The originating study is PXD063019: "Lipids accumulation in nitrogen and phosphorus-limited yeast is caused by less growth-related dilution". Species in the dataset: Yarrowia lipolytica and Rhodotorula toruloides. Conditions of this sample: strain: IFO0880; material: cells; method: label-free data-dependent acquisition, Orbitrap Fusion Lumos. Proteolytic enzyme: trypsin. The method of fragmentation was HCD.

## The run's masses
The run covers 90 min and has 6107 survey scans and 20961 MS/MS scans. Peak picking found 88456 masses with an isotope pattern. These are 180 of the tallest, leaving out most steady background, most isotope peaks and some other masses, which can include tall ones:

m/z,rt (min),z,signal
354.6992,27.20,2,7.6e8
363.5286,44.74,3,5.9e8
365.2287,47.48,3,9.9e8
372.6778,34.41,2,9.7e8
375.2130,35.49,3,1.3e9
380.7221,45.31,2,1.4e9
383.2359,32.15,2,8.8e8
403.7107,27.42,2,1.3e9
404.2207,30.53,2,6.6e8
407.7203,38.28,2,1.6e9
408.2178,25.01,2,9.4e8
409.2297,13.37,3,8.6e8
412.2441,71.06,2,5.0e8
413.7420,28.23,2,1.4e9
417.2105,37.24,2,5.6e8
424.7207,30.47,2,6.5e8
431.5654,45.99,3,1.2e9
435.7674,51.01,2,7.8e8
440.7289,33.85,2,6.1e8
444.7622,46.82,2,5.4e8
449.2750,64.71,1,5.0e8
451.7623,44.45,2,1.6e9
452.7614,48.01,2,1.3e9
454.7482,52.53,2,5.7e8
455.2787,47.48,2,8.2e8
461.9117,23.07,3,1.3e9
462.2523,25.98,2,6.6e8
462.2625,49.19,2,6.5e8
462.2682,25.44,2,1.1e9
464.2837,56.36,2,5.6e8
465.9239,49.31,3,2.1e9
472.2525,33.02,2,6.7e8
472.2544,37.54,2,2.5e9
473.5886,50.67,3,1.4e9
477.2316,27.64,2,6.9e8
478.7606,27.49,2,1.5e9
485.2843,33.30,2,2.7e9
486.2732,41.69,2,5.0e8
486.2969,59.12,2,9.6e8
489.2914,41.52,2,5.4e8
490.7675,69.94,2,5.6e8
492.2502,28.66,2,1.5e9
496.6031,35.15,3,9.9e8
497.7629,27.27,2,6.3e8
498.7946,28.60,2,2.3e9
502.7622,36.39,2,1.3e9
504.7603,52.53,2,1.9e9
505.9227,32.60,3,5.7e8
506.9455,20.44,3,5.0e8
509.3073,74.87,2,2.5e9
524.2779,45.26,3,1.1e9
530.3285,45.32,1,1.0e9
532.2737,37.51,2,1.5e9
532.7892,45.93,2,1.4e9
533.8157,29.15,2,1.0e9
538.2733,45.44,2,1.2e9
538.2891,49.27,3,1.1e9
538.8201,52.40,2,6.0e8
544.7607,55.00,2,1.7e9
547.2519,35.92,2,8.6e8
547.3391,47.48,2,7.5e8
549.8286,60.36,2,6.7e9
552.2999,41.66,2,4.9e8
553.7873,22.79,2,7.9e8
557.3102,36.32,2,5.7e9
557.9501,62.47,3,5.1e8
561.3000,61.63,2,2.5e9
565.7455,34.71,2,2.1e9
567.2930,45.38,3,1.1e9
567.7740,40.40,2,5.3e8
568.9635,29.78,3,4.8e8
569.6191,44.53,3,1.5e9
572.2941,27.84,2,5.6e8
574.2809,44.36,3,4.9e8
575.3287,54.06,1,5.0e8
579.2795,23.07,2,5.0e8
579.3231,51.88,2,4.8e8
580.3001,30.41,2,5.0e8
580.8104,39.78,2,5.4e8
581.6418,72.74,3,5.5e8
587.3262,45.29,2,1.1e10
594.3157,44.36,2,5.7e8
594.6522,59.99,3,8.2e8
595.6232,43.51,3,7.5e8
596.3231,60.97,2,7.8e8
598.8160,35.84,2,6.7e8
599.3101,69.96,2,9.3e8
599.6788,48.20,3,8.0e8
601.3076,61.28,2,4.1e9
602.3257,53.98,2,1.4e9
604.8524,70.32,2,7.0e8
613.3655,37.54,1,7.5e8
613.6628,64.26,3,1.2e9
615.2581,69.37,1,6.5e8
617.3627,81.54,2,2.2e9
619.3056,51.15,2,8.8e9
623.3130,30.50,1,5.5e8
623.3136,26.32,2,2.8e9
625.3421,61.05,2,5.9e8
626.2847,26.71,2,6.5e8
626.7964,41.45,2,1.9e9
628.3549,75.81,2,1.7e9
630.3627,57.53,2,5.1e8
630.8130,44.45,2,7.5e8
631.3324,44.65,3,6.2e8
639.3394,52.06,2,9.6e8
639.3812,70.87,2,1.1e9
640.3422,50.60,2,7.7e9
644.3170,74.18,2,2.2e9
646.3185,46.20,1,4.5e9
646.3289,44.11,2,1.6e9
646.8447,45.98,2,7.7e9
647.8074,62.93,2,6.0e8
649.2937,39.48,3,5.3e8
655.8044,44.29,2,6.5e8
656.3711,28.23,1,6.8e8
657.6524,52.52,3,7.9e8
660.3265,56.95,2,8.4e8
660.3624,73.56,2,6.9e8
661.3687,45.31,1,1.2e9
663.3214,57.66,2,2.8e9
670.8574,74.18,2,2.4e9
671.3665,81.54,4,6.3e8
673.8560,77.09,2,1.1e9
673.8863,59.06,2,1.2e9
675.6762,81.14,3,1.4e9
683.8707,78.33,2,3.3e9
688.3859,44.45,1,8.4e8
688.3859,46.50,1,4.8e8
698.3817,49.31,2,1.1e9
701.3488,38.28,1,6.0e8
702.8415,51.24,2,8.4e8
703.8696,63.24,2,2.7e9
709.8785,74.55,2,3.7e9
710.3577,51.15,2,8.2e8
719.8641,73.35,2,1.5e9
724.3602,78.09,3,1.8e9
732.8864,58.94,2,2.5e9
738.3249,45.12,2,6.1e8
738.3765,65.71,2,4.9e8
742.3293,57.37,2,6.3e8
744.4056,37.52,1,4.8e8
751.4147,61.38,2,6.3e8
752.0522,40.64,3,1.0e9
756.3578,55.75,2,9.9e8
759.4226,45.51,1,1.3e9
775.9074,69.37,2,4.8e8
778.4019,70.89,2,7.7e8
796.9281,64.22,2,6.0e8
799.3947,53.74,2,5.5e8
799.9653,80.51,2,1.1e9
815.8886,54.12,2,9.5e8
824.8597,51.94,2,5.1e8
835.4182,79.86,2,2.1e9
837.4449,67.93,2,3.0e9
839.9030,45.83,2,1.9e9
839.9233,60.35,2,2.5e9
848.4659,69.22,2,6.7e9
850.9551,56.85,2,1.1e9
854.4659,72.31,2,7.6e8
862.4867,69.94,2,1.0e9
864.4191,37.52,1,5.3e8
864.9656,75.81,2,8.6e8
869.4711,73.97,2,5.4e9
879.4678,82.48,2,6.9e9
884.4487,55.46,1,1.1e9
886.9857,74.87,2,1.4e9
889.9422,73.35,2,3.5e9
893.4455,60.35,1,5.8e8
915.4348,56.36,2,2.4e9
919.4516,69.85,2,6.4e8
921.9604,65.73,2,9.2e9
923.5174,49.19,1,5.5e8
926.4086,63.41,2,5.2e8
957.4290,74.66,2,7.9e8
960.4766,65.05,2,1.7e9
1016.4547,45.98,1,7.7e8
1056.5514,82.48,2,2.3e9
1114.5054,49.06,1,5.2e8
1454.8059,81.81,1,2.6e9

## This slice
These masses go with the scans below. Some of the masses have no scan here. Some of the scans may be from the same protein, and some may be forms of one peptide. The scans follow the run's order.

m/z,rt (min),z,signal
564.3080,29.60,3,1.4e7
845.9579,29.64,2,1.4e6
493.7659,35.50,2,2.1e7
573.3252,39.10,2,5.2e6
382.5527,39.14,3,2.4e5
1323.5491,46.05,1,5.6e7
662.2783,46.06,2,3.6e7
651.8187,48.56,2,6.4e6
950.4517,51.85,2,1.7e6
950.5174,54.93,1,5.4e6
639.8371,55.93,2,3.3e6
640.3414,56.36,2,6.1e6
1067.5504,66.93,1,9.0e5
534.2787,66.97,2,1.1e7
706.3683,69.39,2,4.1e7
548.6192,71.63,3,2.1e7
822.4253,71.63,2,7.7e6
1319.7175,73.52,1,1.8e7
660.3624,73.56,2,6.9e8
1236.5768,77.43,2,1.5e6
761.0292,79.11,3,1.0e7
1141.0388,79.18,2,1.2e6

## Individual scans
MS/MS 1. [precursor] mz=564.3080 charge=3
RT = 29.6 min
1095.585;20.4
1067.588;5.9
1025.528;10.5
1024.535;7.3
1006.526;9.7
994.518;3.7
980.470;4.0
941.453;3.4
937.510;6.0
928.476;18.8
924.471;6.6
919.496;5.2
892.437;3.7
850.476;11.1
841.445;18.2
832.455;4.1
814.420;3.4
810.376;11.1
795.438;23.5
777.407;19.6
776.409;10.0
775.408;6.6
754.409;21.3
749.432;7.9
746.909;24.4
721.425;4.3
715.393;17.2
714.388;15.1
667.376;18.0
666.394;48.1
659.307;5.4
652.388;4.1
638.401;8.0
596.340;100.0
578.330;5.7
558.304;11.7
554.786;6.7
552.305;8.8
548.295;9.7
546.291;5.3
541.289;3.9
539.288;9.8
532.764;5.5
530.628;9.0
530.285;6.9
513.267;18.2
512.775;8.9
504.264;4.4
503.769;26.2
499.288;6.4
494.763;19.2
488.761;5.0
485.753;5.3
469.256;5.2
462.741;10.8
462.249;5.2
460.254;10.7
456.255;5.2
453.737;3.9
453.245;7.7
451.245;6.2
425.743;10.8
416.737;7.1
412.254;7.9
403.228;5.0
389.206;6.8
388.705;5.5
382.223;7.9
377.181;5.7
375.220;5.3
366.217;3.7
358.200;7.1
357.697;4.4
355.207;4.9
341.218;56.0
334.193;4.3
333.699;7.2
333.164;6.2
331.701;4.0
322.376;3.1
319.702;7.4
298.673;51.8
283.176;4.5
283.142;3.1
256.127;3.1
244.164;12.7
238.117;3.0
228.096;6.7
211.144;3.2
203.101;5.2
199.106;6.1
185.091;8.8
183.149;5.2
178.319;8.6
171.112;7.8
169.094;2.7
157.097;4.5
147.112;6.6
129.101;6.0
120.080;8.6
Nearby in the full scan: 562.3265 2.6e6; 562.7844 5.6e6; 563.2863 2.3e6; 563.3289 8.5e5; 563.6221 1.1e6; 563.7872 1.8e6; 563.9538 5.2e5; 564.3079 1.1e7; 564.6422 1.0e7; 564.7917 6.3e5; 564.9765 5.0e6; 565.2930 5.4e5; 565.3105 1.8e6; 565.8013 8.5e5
Sequences that fit:
* TPTRPLPSSSAPSAPPK, 0.99
What each peak is:
- y1, 147.112
- y2, 244.164
- y3, 341.218
- y3^2+, 171.112
- y4, 412.254
- y5, 499.288
- y6, 596.340
- y6^2+, 298.673
- y7, 667.376
- y7^2+, 334.193
- y8, 754.409
- y9, 841.445
- y10, 928.476
- y11, 1025.528
- y11^2+, 513.267
- y15^2+, 746.909
- y16^2+, 795.438
- y16^3+, 530.628
- b2, 199.106
- b4, 456.255
- b6, 666.394
- b6^2+, 333.699
- b7^2+, 382.223
- b8, 850.476
- b8^2+, 425.743
- b9, 937.510
- b9^2+, 469.256
- b10, 1024.535
- b10^2+, 512.775
- b11, 1095.585
- b11^2+, 548.295
- y1-H2O, 129.101
- y6-H2O, 578.330
- b8-H2O, 832.455
- b8-H2O^2+, 416.737
- b9-H2O, 919.496
- b9-H2O^2+, 460.254
- b10-H2O, 1006.526
- b10-H2O^2+, 503.769
- b10-NH3^2+, 504.264
- b11-H2O^2+, 539.288
- a6, 638.401
- a11, 1067.588
- precursor-H2O^3+, 558.304
- internal PS-CO, 157.097
- internal PL-CO, 183.149
- internal PS, 185.091
- internal PL, 211.144
- internal SAP-H2O, 238.117
- internal SAP, 256.127
- internal PTR, 355.207

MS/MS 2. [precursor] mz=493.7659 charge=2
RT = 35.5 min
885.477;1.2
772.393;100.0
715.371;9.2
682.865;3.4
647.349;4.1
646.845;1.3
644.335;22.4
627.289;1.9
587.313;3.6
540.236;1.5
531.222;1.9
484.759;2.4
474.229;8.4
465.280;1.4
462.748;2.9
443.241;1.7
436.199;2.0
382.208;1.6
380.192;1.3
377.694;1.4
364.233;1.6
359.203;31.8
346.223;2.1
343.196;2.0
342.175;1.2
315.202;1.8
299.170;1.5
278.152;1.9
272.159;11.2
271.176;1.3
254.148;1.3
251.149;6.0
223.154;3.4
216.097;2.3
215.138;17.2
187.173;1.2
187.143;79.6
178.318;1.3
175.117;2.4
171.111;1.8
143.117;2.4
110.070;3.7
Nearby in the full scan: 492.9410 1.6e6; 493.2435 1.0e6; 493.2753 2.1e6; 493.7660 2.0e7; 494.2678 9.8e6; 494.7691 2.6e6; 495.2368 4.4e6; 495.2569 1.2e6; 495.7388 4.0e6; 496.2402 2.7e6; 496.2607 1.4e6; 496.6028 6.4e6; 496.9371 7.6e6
Sequences that fit:
* TLGAGIDPSR, 0.99
What each peak is:
- y1, 175.117
- y3, 359.203
- y4, 474.229
- y5, 587.313
- y6, 644.335
- y7, 715.371
- y8, 772.393
- y9, 885.477
- y9^2+, 443.241
- b2, 215.138
- b3, 272.159
- b4, 343.196
- y3-NH3, 342.175
- y8-H2O^2+, 377.694
- b3-H2O, 254.148
- b5-H2O, 382.208
- a2, 187.143
- a4, 315.202
- precursor-H2O^2+, 484.759
- internal LG-CO, 143.117
- internal LG, 171.111
- internal LGAG, 299.170

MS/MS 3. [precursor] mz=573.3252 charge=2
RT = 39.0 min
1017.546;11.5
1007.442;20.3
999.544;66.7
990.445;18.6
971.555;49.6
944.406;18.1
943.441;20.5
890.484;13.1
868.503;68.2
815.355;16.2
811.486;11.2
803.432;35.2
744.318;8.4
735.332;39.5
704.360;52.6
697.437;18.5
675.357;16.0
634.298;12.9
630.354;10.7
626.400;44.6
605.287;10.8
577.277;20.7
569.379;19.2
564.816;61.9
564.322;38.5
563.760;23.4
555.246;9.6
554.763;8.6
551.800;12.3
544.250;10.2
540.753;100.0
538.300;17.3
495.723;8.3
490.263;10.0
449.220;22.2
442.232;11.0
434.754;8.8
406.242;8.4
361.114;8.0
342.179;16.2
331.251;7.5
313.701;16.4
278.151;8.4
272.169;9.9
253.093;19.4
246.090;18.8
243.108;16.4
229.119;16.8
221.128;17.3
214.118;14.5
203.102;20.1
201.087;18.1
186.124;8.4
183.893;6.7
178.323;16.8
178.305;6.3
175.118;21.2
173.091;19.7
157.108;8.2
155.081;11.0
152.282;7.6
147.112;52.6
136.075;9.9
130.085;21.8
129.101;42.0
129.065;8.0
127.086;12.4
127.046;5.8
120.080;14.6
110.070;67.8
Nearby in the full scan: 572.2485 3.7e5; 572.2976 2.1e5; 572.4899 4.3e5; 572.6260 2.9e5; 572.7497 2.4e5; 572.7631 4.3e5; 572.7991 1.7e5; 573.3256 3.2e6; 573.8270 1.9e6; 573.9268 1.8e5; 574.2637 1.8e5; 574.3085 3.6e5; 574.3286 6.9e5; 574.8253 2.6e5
Sequences that fit:
* RVSLLGAGGGMK, 0.99
What each peak is:
- y1, 147.112
- y2, 278.151
- y5, 449.220
- y7, 577.277
- y10, 890.484
- b5, 569.379
- b6, 626.400
- b6^2+, 313.701
- b7, 697.437
- b9, 811.486
- b9^2+, 406.242
- b10, 868.503
- b10^2+, 434.754
- b11, 999.544
- y1-H2O, 129.101
- y1-NH3, 130.085
- a11, 971.555
- precursor-H2O^2+, 564.322
- precursor-NH3^2+, 564.816
- internal GAGG, 243.108
- internal GGM, 246.090

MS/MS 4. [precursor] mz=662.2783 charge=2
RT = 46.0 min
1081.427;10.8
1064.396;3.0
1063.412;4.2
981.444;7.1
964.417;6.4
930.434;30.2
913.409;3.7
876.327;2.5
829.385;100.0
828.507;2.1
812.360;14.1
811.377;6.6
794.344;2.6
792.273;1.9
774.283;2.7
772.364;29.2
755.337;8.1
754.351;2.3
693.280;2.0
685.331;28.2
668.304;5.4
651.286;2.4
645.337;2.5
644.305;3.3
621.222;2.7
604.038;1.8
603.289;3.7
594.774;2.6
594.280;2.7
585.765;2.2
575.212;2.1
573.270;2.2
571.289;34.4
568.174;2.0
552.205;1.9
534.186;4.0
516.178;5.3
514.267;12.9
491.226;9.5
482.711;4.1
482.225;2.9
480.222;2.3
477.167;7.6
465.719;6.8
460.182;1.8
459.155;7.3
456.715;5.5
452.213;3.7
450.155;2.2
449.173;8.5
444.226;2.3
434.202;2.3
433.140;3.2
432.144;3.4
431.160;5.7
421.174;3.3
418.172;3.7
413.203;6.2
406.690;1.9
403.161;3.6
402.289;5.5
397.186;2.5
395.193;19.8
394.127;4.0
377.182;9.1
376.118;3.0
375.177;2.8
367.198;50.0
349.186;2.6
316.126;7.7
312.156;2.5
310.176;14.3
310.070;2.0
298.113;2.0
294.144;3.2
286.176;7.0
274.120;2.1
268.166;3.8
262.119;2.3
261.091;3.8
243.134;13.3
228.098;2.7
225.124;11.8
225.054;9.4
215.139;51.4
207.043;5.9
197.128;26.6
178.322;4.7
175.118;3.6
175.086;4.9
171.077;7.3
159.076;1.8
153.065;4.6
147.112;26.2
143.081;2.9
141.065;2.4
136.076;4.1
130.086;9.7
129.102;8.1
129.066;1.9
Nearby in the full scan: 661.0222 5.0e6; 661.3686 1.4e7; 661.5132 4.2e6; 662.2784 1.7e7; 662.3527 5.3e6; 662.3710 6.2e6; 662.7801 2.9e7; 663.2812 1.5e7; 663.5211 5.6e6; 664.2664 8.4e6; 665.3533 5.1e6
Sequences that fit:
* ELC(triox)TGSNGFGYK, 0.90
What each peak is:
- y1, 147.112
- y2, 310.176
- y3, 367.198
- y4, 514.267
- y5, 571.289
- y6, 685.331
- y7, 772.364
- y8, 829.385
- y9, 930.434
- y9^2+, 465.719
- y10, 1081.427
- b2, 243.134
- b3, 394.127
- y1-H2O, 129.102
- y1-NH3, 130.086
- y3-H2O, 349.186
- y6-NH3, 668.304
- y7-H2O, 754.351
- y7-NH3, 755.337
- y8-H2O, 811.377
- y8-NH3, 812.360
- y9-NH3, 913.409
- y9-H2O^2+, 456.715
- y10-H2O, 1063.412
- y10-NH3, 1064.396
- b2-H2O, 225.124
- b3-H2O, 376.118
- b4-H2O, 477.167
- b5-H2O, 534.186
- b6-H2O, 621.222
- a2, 215.139
- internal TG-H2O, 141.065
- internal TG, 159.076
- internal GFG, 262.119
- internal C(triox)TG, 310.070
- internal GSNG, 316.126
- Y immonium, 136.076

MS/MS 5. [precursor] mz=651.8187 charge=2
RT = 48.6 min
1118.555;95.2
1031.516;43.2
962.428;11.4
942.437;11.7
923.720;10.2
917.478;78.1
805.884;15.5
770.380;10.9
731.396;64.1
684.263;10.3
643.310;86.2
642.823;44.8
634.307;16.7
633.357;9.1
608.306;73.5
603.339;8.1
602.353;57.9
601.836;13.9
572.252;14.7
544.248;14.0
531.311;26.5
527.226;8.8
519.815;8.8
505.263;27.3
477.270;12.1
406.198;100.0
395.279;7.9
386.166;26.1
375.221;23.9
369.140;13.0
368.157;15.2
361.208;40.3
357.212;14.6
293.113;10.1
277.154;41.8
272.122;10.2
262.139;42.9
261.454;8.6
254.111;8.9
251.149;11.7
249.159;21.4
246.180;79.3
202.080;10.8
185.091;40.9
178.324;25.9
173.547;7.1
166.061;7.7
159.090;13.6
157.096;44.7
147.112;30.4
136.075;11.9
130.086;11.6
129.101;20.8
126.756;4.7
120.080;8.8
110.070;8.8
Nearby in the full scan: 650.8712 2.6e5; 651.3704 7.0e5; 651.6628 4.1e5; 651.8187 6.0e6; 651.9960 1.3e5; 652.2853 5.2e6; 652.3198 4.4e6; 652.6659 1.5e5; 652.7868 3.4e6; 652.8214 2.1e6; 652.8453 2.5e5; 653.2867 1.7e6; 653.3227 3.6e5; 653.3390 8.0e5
Sequences that fit:
* SPSNWEAGIVDK, 0.99
What each peak is:
- y1, 147.112
- y2, 262.139
- y3, 361.208
- y5, 531.311
- y6, 602.353
- y7, 731.396
- y8, 917.478
- y9, 1031.516
- y10, 1118.555
- y11^2+, 608.306
- b2, 185.091
- b3, 272.122
- b4, 386.166
- b5, 572.252
- b9, 942.437
- y1-H2O, 129.101
- y1-NH3, 130.086
- b3-H2O, 254.111
- b4-H2O, 368.157
- b4-NH3, 369.140
- b6-NH3, 684.263
- a2, 157.096
- a5, 544.248
- precursor-H2O^2+, 642.823
- precursor-NH3^2+, 643.310
- internal SN, 202.080
- W immonium, 159.090

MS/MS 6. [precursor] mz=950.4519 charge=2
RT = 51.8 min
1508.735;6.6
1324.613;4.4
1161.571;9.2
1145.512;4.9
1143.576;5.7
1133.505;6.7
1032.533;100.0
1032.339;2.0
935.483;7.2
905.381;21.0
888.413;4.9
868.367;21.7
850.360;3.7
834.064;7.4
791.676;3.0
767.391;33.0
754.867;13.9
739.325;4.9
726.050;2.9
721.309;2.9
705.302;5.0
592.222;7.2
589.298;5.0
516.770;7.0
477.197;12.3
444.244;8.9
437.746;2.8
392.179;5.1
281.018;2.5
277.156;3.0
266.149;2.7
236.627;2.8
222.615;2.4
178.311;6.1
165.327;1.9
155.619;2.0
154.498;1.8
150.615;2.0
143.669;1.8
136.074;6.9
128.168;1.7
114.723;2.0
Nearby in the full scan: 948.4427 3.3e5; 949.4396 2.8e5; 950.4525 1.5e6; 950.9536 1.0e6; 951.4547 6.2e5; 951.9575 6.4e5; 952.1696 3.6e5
Sequences that fit:
* LYDPSYEPPAPPEPEAK, 0.90
What each peak is:
- y4, 444.244
- y7, 767.391
- y9, 935.483
- y10, 1032.533
- y10^2+, 516.770
- y11, 1161.571
- y14, 1508.735
- y14^2+, 754.867
- b2, 277.156
- b3, 392.179
- b6, 739.325
- b7, 868.367
- b10, 1133.505
- y11-H2O, 1143.576
- b6-H2O, 721.309
- b7-H2O, 850.360
- internal PPA, 266.149
- internal PSYE, 477.197
- internal PPAPPE, 589.298
- Y immonium, 136.074

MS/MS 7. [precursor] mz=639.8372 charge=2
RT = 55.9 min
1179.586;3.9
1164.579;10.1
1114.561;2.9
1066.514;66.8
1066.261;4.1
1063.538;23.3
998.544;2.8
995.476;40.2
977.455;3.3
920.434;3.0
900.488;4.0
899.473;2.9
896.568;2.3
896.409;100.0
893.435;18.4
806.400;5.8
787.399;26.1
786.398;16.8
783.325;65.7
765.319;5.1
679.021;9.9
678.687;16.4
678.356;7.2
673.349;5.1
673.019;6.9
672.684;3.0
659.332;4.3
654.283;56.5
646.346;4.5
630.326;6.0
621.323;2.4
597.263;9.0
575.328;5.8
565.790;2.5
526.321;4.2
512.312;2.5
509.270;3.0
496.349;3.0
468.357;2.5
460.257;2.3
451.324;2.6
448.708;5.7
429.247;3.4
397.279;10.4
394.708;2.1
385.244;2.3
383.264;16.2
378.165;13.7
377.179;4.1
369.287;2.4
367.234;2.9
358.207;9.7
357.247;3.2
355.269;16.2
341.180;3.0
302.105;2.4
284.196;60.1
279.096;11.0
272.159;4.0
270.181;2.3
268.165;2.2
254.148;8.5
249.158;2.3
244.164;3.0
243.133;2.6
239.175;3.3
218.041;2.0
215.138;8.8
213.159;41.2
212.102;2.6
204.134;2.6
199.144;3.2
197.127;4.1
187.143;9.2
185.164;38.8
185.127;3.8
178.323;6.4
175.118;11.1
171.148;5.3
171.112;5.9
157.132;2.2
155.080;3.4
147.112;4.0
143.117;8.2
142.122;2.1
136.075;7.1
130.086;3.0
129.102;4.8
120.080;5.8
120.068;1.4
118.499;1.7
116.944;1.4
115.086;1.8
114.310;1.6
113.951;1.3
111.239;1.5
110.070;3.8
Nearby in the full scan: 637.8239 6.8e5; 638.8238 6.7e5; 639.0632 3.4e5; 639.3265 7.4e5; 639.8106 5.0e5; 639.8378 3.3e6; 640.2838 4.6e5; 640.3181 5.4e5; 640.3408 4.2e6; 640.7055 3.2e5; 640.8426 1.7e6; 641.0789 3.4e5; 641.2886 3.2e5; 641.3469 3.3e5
Sequences that fit:
* VLAVLEGGYSDR, 0.99
What each peak is:
- y1, 175.118
- y3, 377.179
- y5, 597.263
- y6, 654.283
- y7, 783.325
- y8, 896.409
- y8^2+, 448.708
- y9, 995.476
- y10, 1066.514
- b2, 213.159
- b3, 284.196
- b4, 383.264
- b5, 496.349
- y7-H2O, 765.319
- a2, 185.164
- a4, 355.269
- internal AV-CO, 143.117
- internal LA-CO, 157.132
- internal AV, 171.112
- internal LA, 185.127
- internal LE-CO, 215.138
- internal LE, 243.133
- internal LAVL, 397.279
- Y immonium, 136.075

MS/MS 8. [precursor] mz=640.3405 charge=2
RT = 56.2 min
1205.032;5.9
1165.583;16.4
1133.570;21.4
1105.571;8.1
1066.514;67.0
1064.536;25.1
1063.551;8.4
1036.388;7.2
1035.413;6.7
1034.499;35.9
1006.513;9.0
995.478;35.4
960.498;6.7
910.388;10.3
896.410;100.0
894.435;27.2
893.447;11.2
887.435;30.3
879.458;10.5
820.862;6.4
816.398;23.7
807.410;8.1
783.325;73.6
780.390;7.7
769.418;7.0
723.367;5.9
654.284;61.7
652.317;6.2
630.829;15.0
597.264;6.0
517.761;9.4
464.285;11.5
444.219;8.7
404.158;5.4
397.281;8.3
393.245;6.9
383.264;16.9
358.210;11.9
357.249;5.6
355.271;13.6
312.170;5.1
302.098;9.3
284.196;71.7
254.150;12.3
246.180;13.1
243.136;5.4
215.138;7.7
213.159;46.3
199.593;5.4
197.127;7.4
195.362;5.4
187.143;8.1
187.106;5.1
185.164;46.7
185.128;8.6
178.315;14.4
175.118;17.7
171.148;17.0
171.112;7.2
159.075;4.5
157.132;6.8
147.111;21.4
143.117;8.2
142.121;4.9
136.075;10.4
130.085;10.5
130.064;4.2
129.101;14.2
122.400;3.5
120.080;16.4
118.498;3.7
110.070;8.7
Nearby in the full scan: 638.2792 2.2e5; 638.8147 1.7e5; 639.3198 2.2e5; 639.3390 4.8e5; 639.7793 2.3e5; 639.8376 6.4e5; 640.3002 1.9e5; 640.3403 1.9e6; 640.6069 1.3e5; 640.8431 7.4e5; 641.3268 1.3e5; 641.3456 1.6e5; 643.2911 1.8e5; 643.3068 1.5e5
Sequences that fit:
* VLAVLEGGYSDR picked at isotope +1, 0.98
What each peak is:
- y1, 175.118
- y5, 597.264
- y6, 654.284
- y7, 783.325
- y8, 896.410
- y9, 995.478
- y10, 1066.514
- b2, 213.159
- b3, 284.196
- b4, 383.264
- a2, 185.164
- a4, 355.271
- precursor-H2O^2+, 630.829
- internal AV-CO, 143.117
- internal LA-CO, 157.132
- internal AV, 171.112
- internal LA, 185.128
- internal LAVL, 397.281
- Y immonium, 136.075

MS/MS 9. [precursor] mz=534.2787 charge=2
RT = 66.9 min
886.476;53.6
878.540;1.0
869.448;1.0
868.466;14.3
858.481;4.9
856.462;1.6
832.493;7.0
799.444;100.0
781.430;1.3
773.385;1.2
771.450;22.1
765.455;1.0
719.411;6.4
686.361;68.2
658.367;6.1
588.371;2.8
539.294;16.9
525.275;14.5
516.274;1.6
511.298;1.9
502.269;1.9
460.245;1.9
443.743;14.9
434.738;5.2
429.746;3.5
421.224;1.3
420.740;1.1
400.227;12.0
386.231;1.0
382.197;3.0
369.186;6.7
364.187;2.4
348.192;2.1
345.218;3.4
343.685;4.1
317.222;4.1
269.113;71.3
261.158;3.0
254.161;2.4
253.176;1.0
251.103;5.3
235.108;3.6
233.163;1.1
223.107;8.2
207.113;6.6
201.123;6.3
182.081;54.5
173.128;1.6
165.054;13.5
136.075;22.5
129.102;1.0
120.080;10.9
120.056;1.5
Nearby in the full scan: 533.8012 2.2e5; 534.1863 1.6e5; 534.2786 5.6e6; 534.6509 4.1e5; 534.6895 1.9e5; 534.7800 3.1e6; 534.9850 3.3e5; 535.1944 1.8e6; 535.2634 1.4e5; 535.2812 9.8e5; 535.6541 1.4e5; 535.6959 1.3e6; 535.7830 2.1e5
Sequences that fit:
* RPDGLFLSY, 0.99
What each peak is:
- y1, 182.081
- y2, 269.113
- y3, 382.197
- b2, 254.161
- b3, 369.186
- b5, 539.294
- b6, 686.361
- b6^2+, 343.685
- b7, 799.444
- b7^2+, 400.227
- b8, 886.476
- b8^2+, 443.743
- y2-H2O, 251.103
- y3-H2O, 364.187
- b7-H2O, 781.430
- b8-H2O, 868.466
- b8-NH3, 869.448
- b8-H2O^2+, 434.738
- a5, 511.298
- a6, 658.367
- a7, 771.450
- a8, 858.481
- precursor-H2O^2+, 525.275
- internal LS-CO, 173.128
- internal LS, 201.123
- internal LF-CO, 233.163
- internal LF, 261.158
- internal FLS, 348.192
- F immonium, 120.080
- Y immonium, 136.075

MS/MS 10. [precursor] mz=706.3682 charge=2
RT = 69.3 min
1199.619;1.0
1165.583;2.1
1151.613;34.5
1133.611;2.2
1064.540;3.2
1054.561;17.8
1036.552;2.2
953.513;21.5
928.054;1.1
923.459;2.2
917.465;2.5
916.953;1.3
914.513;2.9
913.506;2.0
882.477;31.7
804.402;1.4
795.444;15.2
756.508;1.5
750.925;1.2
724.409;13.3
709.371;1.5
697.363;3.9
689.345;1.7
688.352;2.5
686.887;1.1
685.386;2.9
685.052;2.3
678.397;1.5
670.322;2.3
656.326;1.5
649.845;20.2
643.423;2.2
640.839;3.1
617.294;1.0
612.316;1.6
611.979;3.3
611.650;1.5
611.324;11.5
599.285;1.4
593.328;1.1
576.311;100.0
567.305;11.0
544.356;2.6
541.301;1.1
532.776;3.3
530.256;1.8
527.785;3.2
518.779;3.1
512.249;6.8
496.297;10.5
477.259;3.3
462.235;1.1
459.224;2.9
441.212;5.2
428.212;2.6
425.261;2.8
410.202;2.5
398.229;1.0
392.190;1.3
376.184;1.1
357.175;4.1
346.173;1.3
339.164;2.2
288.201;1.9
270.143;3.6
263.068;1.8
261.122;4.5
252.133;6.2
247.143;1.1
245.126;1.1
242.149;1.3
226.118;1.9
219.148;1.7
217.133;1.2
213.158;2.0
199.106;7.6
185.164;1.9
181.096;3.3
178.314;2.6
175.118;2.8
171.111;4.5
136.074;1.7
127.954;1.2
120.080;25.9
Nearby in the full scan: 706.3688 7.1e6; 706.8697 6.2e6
Sequences that fit:
* (ac)-AFPTASAIDAHLR, 0.99
What each peak is:
- y1, 175.118
- y2, 288.201
- y3, 425.261
- y4, 496.297
- y5, 611.324
- y6, 724.409
- y7, 795.444
- y7^2+, 398.229
- y8, 882.477
- y9, 953.513
- y9^2+, 477.259
- y10, 1054.561
- y10^2+, 527.785
- y11, 1151.613
- y11^2+, 576.311
- y12^2+, 649.845
- b2, 261.122
- b4, 459.224
- b5, 530.256
- b6, 617.294
- y10-H2O, 1036.552
- y10-H2O^2+, 518.779
- y11-H2O, 1133.611
- y11-H2O^2+, 567.305
- y12-H2O^2+, 640.839
- b4-H2O, 441.212
- b5-H2O, 512.249
- b6-H2O, 599.285
- b7-H2O, 670.322
- precursor-H2O^2+, 697.363
- internal PT-CO, 171.111
- internal PT-H2O, 181.096
- internal PT, 199.106
- internal FP-CO, 217.133
- internal FP, 245.126
- internal PTA-H2O, 252.133
- internal PTA, 270.143
- internal FPT, 346.173
- internal PTAS, 357.175
- internal PTASA, 428.212
- F immonium, 120.080

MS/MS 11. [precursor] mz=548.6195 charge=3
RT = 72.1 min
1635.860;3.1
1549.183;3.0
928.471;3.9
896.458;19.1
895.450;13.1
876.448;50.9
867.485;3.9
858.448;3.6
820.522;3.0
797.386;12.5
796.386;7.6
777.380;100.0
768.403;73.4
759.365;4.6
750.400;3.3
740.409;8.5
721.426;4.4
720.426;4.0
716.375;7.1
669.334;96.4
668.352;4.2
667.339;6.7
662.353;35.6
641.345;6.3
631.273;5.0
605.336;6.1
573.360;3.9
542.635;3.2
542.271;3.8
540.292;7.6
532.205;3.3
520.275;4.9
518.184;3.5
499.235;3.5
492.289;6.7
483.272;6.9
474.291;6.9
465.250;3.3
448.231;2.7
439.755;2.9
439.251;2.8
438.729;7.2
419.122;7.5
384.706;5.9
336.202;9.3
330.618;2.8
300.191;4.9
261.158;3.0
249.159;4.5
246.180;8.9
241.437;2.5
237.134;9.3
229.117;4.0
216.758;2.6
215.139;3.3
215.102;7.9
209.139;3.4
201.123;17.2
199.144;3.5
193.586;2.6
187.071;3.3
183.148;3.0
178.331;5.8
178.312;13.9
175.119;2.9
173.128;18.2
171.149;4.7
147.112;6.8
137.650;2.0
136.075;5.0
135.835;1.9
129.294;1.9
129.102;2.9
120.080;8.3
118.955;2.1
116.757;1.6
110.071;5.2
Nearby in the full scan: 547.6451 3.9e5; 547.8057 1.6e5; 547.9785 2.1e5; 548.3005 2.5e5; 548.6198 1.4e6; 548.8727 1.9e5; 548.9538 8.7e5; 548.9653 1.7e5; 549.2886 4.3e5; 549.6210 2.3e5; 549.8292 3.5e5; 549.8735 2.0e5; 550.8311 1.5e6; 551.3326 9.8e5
Sequences that fit:
* HVVFGEVVDGMDIVK, 0.99
What each peak is:
- y1, 147.112
- y2, 246.180
- y4, 474.291
- y5, 605.336
- y6, 662.353
- y7, 777.380
- y8, 876.448
- y8^2+, 438.729
- b2, 237.134
- b3, 336.202
- b4, 483.272
- b5, 540.292
- b6, 669.334
- b7, 768.403
- b7^2+, 384.706
- y1-H2O, 129.102
- y7-H2O, 759.365
- b7-H2O, 750.400
- a2, 209.139
- a7, 740.409
- internal VV-CO, 171.149
- internal GE, 187.071
- internal VV, 199.144
- internal EV-CO, 201.123
- internal VD, 215.102
- internal EV, 229.117
- internal DGMD, 419.122
- H immonium, 110.071
- F immonium, 120.080

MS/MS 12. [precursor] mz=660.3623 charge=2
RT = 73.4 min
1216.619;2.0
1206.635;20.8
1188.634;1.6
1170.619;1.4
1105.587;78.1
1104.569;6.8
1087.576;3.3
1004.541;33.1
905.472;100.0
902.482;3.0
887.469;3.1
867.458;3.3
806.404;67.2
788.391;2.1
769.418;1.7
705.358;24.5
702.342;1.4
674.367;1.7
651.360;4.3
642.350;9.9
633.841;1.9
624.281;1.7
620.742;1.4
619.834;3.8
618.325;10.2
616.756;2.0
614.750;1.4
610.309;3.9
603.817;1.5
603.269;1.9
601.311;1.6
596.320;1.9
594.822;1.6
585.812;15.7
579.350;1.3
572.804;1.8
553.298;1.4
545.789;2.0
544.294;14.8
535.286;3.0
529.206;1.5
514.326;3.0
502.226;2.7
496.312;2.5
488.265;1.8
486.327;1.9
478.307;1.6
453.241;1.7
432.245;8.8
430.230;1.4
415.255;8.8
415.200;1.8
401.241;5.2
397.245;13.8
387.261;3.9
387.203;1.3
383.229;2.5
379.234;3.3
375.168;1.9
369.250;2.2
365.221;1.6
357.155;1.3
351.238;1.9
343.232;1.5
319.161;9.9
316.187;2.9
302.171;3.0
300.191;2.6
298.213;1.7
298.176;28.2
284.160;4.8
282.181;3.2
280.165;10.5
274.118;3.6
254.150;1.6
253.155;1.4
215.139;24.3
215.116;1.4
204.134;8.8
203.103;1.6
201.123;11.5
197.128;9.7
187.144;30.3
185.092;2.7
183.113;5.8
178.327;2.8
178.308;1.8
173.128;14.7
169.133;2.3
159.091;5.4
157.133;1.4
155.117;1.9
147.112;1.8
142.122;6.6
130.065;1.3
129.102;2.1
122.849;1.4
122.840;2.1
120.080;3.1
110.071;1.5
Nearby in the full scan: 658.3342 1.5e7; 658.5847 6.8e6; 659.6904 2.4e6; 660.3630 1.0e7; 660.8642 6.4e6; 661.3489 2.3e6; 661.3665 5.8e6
Sequences that fit:
* ITTVVTSWLDGK, 0.99
What each peak is:
- y1, 147.112
- y2, 204.134
- y3, 319.161
- y4, 432.245
- y5, 618.325
- y6, 705.358
- y7, 806.404
- y8, 905.472
- y8^2+, 453.241
- y9, 1004.541
- y10, 1105.587
- y10^2+, 553.298
- y11, 1206.635
- y11^2+, 603.817
- b2, 215.139
- b3, 316.187
- b4, 415.255
- b5, 514.326
- y1-H2O, 129.102
- y7-H2O, 788.391
- y8-H2O, 887.469
- y10-H2O, 1087.576
- y10-H2O^2+, 544.294
- y11-H2O, 1188.634
- y11-H2O^2+, 594.822
- b2-H2O, 197.128
- b3-H2O, 298.176
- b4-H2O, 397.245
- b5-H2O, 496.312
- a2, 187.144
- a4, 387.261
- a5, 486.327
- precursor-H2O^2+, 651.360
- internal TV-CO, 173.128
- internal TV-H2O, 183.113
- internal TT-H2O, 185.092
- internal TV, 201.123
- internal TT, 203.103
- internal SW, 274.118
- internal TVV-H2O, 282.181
- internal TTV-H2O, 284.160
- internal TVV, 300.191
- internal TTV, 302.171
- internal TSW-H2O, 357.155
- internal TSW, 375.168
- internal SWL, 387.203
- internal TTVV, 401.241
- internal WLD, 415.200
- internal SWLD, 502.226
- W immonium, 159.091

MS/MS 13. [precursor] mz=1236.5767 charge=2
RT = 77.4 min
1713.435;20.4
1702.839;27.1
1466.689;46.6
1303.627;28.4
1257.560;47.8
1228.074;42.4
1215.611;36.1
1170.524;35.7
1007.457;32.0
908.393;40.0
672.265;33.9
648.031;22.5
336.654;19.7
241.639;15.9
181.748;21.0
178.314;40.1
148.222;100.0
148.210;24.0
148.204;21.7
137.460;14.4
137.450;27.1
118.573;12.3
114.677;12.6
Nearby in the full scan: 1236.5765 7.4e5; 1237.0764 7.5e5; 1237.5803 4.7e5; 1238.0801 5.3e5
Sequences that fit:
* C(nem)VTNEVHVYSPSNWEAGIVDK, 0.90
What each peak is:
- y11, 1215.611
- b5, 672.265
- b7, 908.393
- b8, 1007.457
- b9, 1170.524
- b10, 1257.560
- precursor-NH3^2+, 1228.074

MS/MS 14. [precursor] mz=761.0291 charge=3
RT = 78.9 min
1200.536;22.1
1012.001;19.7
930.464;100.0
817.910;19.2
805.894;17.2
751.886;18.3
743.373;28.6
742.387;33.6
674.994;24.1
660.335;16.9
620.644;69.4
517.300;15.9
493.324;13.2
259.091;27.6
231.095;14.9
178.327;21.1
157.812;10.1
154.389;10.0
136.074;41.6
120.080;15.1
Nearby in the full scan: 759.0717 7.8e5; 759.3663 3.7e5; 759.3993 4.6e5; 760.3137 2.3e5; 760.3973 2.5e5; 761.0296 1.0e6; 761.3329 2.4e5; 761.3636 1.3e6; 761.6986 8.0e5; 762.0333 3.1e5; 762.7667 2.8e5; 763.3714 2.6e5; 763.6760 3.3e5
Sequences that fit:
* EEYPQALLHFEDFGVSNASK, 0.60
What each peak is:
- y11, 1200.536
- y15^2+, 817.910
- y17^2+, 930.464
- y17^3+, 620.644
- y18^2+, 1012.001
- y18^3+, 674.994
- b2, 259.091
- a2, 231.095
- F immonium, 120.080
- Y immonium, 136.074

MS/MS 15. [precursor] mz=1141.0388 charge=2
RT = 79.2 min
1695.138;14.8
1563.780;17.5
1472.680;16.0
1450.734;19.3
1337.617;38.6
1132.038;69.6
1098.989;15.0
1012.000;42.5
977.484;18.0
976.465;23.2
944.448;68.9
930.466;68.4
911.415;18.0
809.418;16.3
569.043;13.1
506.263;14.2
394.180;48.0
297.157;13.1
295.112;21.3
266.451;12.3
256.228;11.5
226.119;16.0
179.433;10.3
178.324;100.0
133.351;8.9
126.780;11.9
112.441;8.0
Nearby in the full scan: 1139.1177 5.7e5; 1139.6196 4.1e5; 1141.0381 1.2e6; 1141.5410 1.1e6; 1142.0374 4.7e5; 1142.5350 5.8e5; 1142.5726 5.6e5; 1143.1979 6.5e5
Sequences that fit:
* EEYPQALLHFEDFGVSNASK, 0.90
What each peak is:
- y5, 506.263
- y8, 809.418
- y12, 1337.617
- y14, 1563.780
- y17^2+, 930.466
- y18^2+, 1012.000
- b12, 1472.680
- precursor-H2O^2+, 1132.038
- internal PQA, 297.157

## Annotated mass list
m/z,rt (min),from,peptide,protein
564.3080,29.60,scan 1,TPTRPLPSSSAPSAPPK,"BY PROTMAP: gi|472583394|gb|EMS21037.1| DASH complex, subunit Spc34 [Rhodosporidium toruloides NP11] gi|647401729|emb|CDR48084.1| RHTO0S16e00936g1_1 [Rhodosporidium toruloides] (A0A0K3C6G2)"
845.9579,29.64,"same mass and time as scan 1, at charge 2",TPTRPLPSSSAPSAPPK,"BY PROTMAP: gi|472583394|gb|EMS21037.1| DASH complex, subunit Spc34 [Rhodosporidium toruloides NP11] gi|647401729|emb|CDR48084.1| RHTO0S16e00936g1_1 [Rhodosporidium toruloides] (A0A0K3C6G2)"
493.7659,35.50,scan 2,TLGAGIDPSR,Malic enzyme (A0A061AI53)
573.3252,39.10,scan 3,RVSLLGAGGGMK,"BY PROTMAP: gi|472583394|gb|EMS21037.1| DASH complex, subunit Spc34 [Rhodosporidium toruloides NP11] gi|647401729|emb|CDR48084.1| RHTO0S16e00936g1_1 [Rhodosporidium toruloides] (A0A0K3C6G2)"
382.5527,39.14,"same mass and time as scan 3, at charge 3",RVSLLGAGGGMK,"BY PROTMAP: gi|472583394|gb|EMS21037.1| DASH complex, subunit Spc34 [Rhodosporidium toruloides NP11] gi|647401729|emb|CDR48084.1| RHTO0S16e00936g1_1 [Rhodosporidium toruloides] (A0A0K3C6G2)"
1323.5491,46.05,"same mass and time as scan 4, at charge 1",ELC(triox)TGSNGFGYK,Peptidyl-prolyl cis-trans isomerase (A0A511K8Q7)
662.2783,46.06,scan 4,ELC(triox)TGSNGFGYK,Peptidyl-prolyl cis-trans isomerase (A0A511K8Q7)
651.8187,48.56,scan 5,SPSNWEAGIVDK,Eukaryotic translation initiation factor 2A (A0A0K3CAE2)
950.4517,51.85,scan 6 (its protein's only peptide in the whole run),LYDPSYEPPAPPEPEAK,Endonuclease/exonuclease/phosphatase (A0A2T0AGG4) (rests on one peptide)
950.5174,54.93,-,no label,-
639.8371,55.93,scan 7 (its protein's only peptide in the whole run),VLAVLEGGYSDR,Histone deacetylase domain-domain containing protein (A0A2T0AG33) (rests on one peptide)
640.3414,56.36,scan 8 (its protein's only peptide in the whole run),VLAVLEGGYSDR picked at isotope +1,Histone deacetylase domain-domain containing protein (A0A2T0AG33) (rests on one peptide)
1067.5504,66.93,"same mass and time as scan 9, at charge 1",RPDGLFLSY,Malic enzyme (A0A061AI53)
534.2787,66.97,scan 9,RPDGLFLSY,Malic enzyme (A0A061AI53)
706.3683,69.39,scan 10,(ac)-AFPTASAIDAHLR,BY PROTMAP: gi|342319849|gb|EGU11794.1| MPU1p [Rhodotorula glutinis ATCC 204091] (A0A0K3CBJ3)
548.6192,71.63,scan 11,HVVFGEVVDGMDIVK,Peptidyl-prolyl cis-trans isomerase (A0A511K8Q7)
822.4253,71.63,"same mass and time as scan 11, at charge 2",HVVFGEVVDGMDIVK,Peptidyl-prolyl cis-trans isomerase (A0A511K8Q7)
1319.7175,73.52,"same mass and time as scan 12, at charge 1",ITTVVTSWLDGK,Peptidyl-prolyl cis-trans isomerase (A0A511K8Q7)
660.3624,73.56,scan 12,ITTVVTSWLDGK,Peptidyl-prolyl cis-trans isomerase (A0A511K8Q7)
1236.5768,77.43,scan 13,C(nem)VTNEVHVYSPSNWEAGIVDK,Eukaryotic translation initiation factor 2A (A0A0K3CAE2)
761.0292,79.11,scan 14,EEYPQALLHFEDFGVSNASK (uncertain),"Malic enzyme (A0A061AI53), if the peptide is right"
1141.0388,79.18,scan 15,EEYPQALLHFEDFGVSNASK,Malic enzyme (A0A061AI53)

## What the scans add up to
- Scans 1 and 3: 2 peptides of BY PROTMAP: gi|472583394|gb|EMS21037.1| DASH complex, subunit Spc34 [Rhodosporidium toruloides NP11] gi|647401729|emb|CDR48084.1| RHTO0S16e00936g1_1 [Rhodosporidium toruloides] (FGENESH: predicted gene_2.289, A0A0K3C6G2). These scans cover residues 322-333 and 375-391 of its 607 residues.
- Scans 2, 9 and 15: 3 peptides of Malic enzyme (RHTO0S_02e12662g, A0A061AI53). These scans cover residues 183-191, 243-252 and 299-318 of its 634 residues. Scan 14 may belong here too.
- Scans 4, 11 and 12: 3 peptides of Peptidyl-prolyl cis-trans isomerase (Rt10032_c02g0744, A0A511K8Q7). These scans cover residues 50-61 and 126-152 of its 177 residues.
- Scans 5 and 13: 2 peptides of Eukaryotic translation initiation factor 2A (FGENESH: predicted gene_2.535, A0A0K3CAE2). These scans cover residues 144-164 of its 622 residues.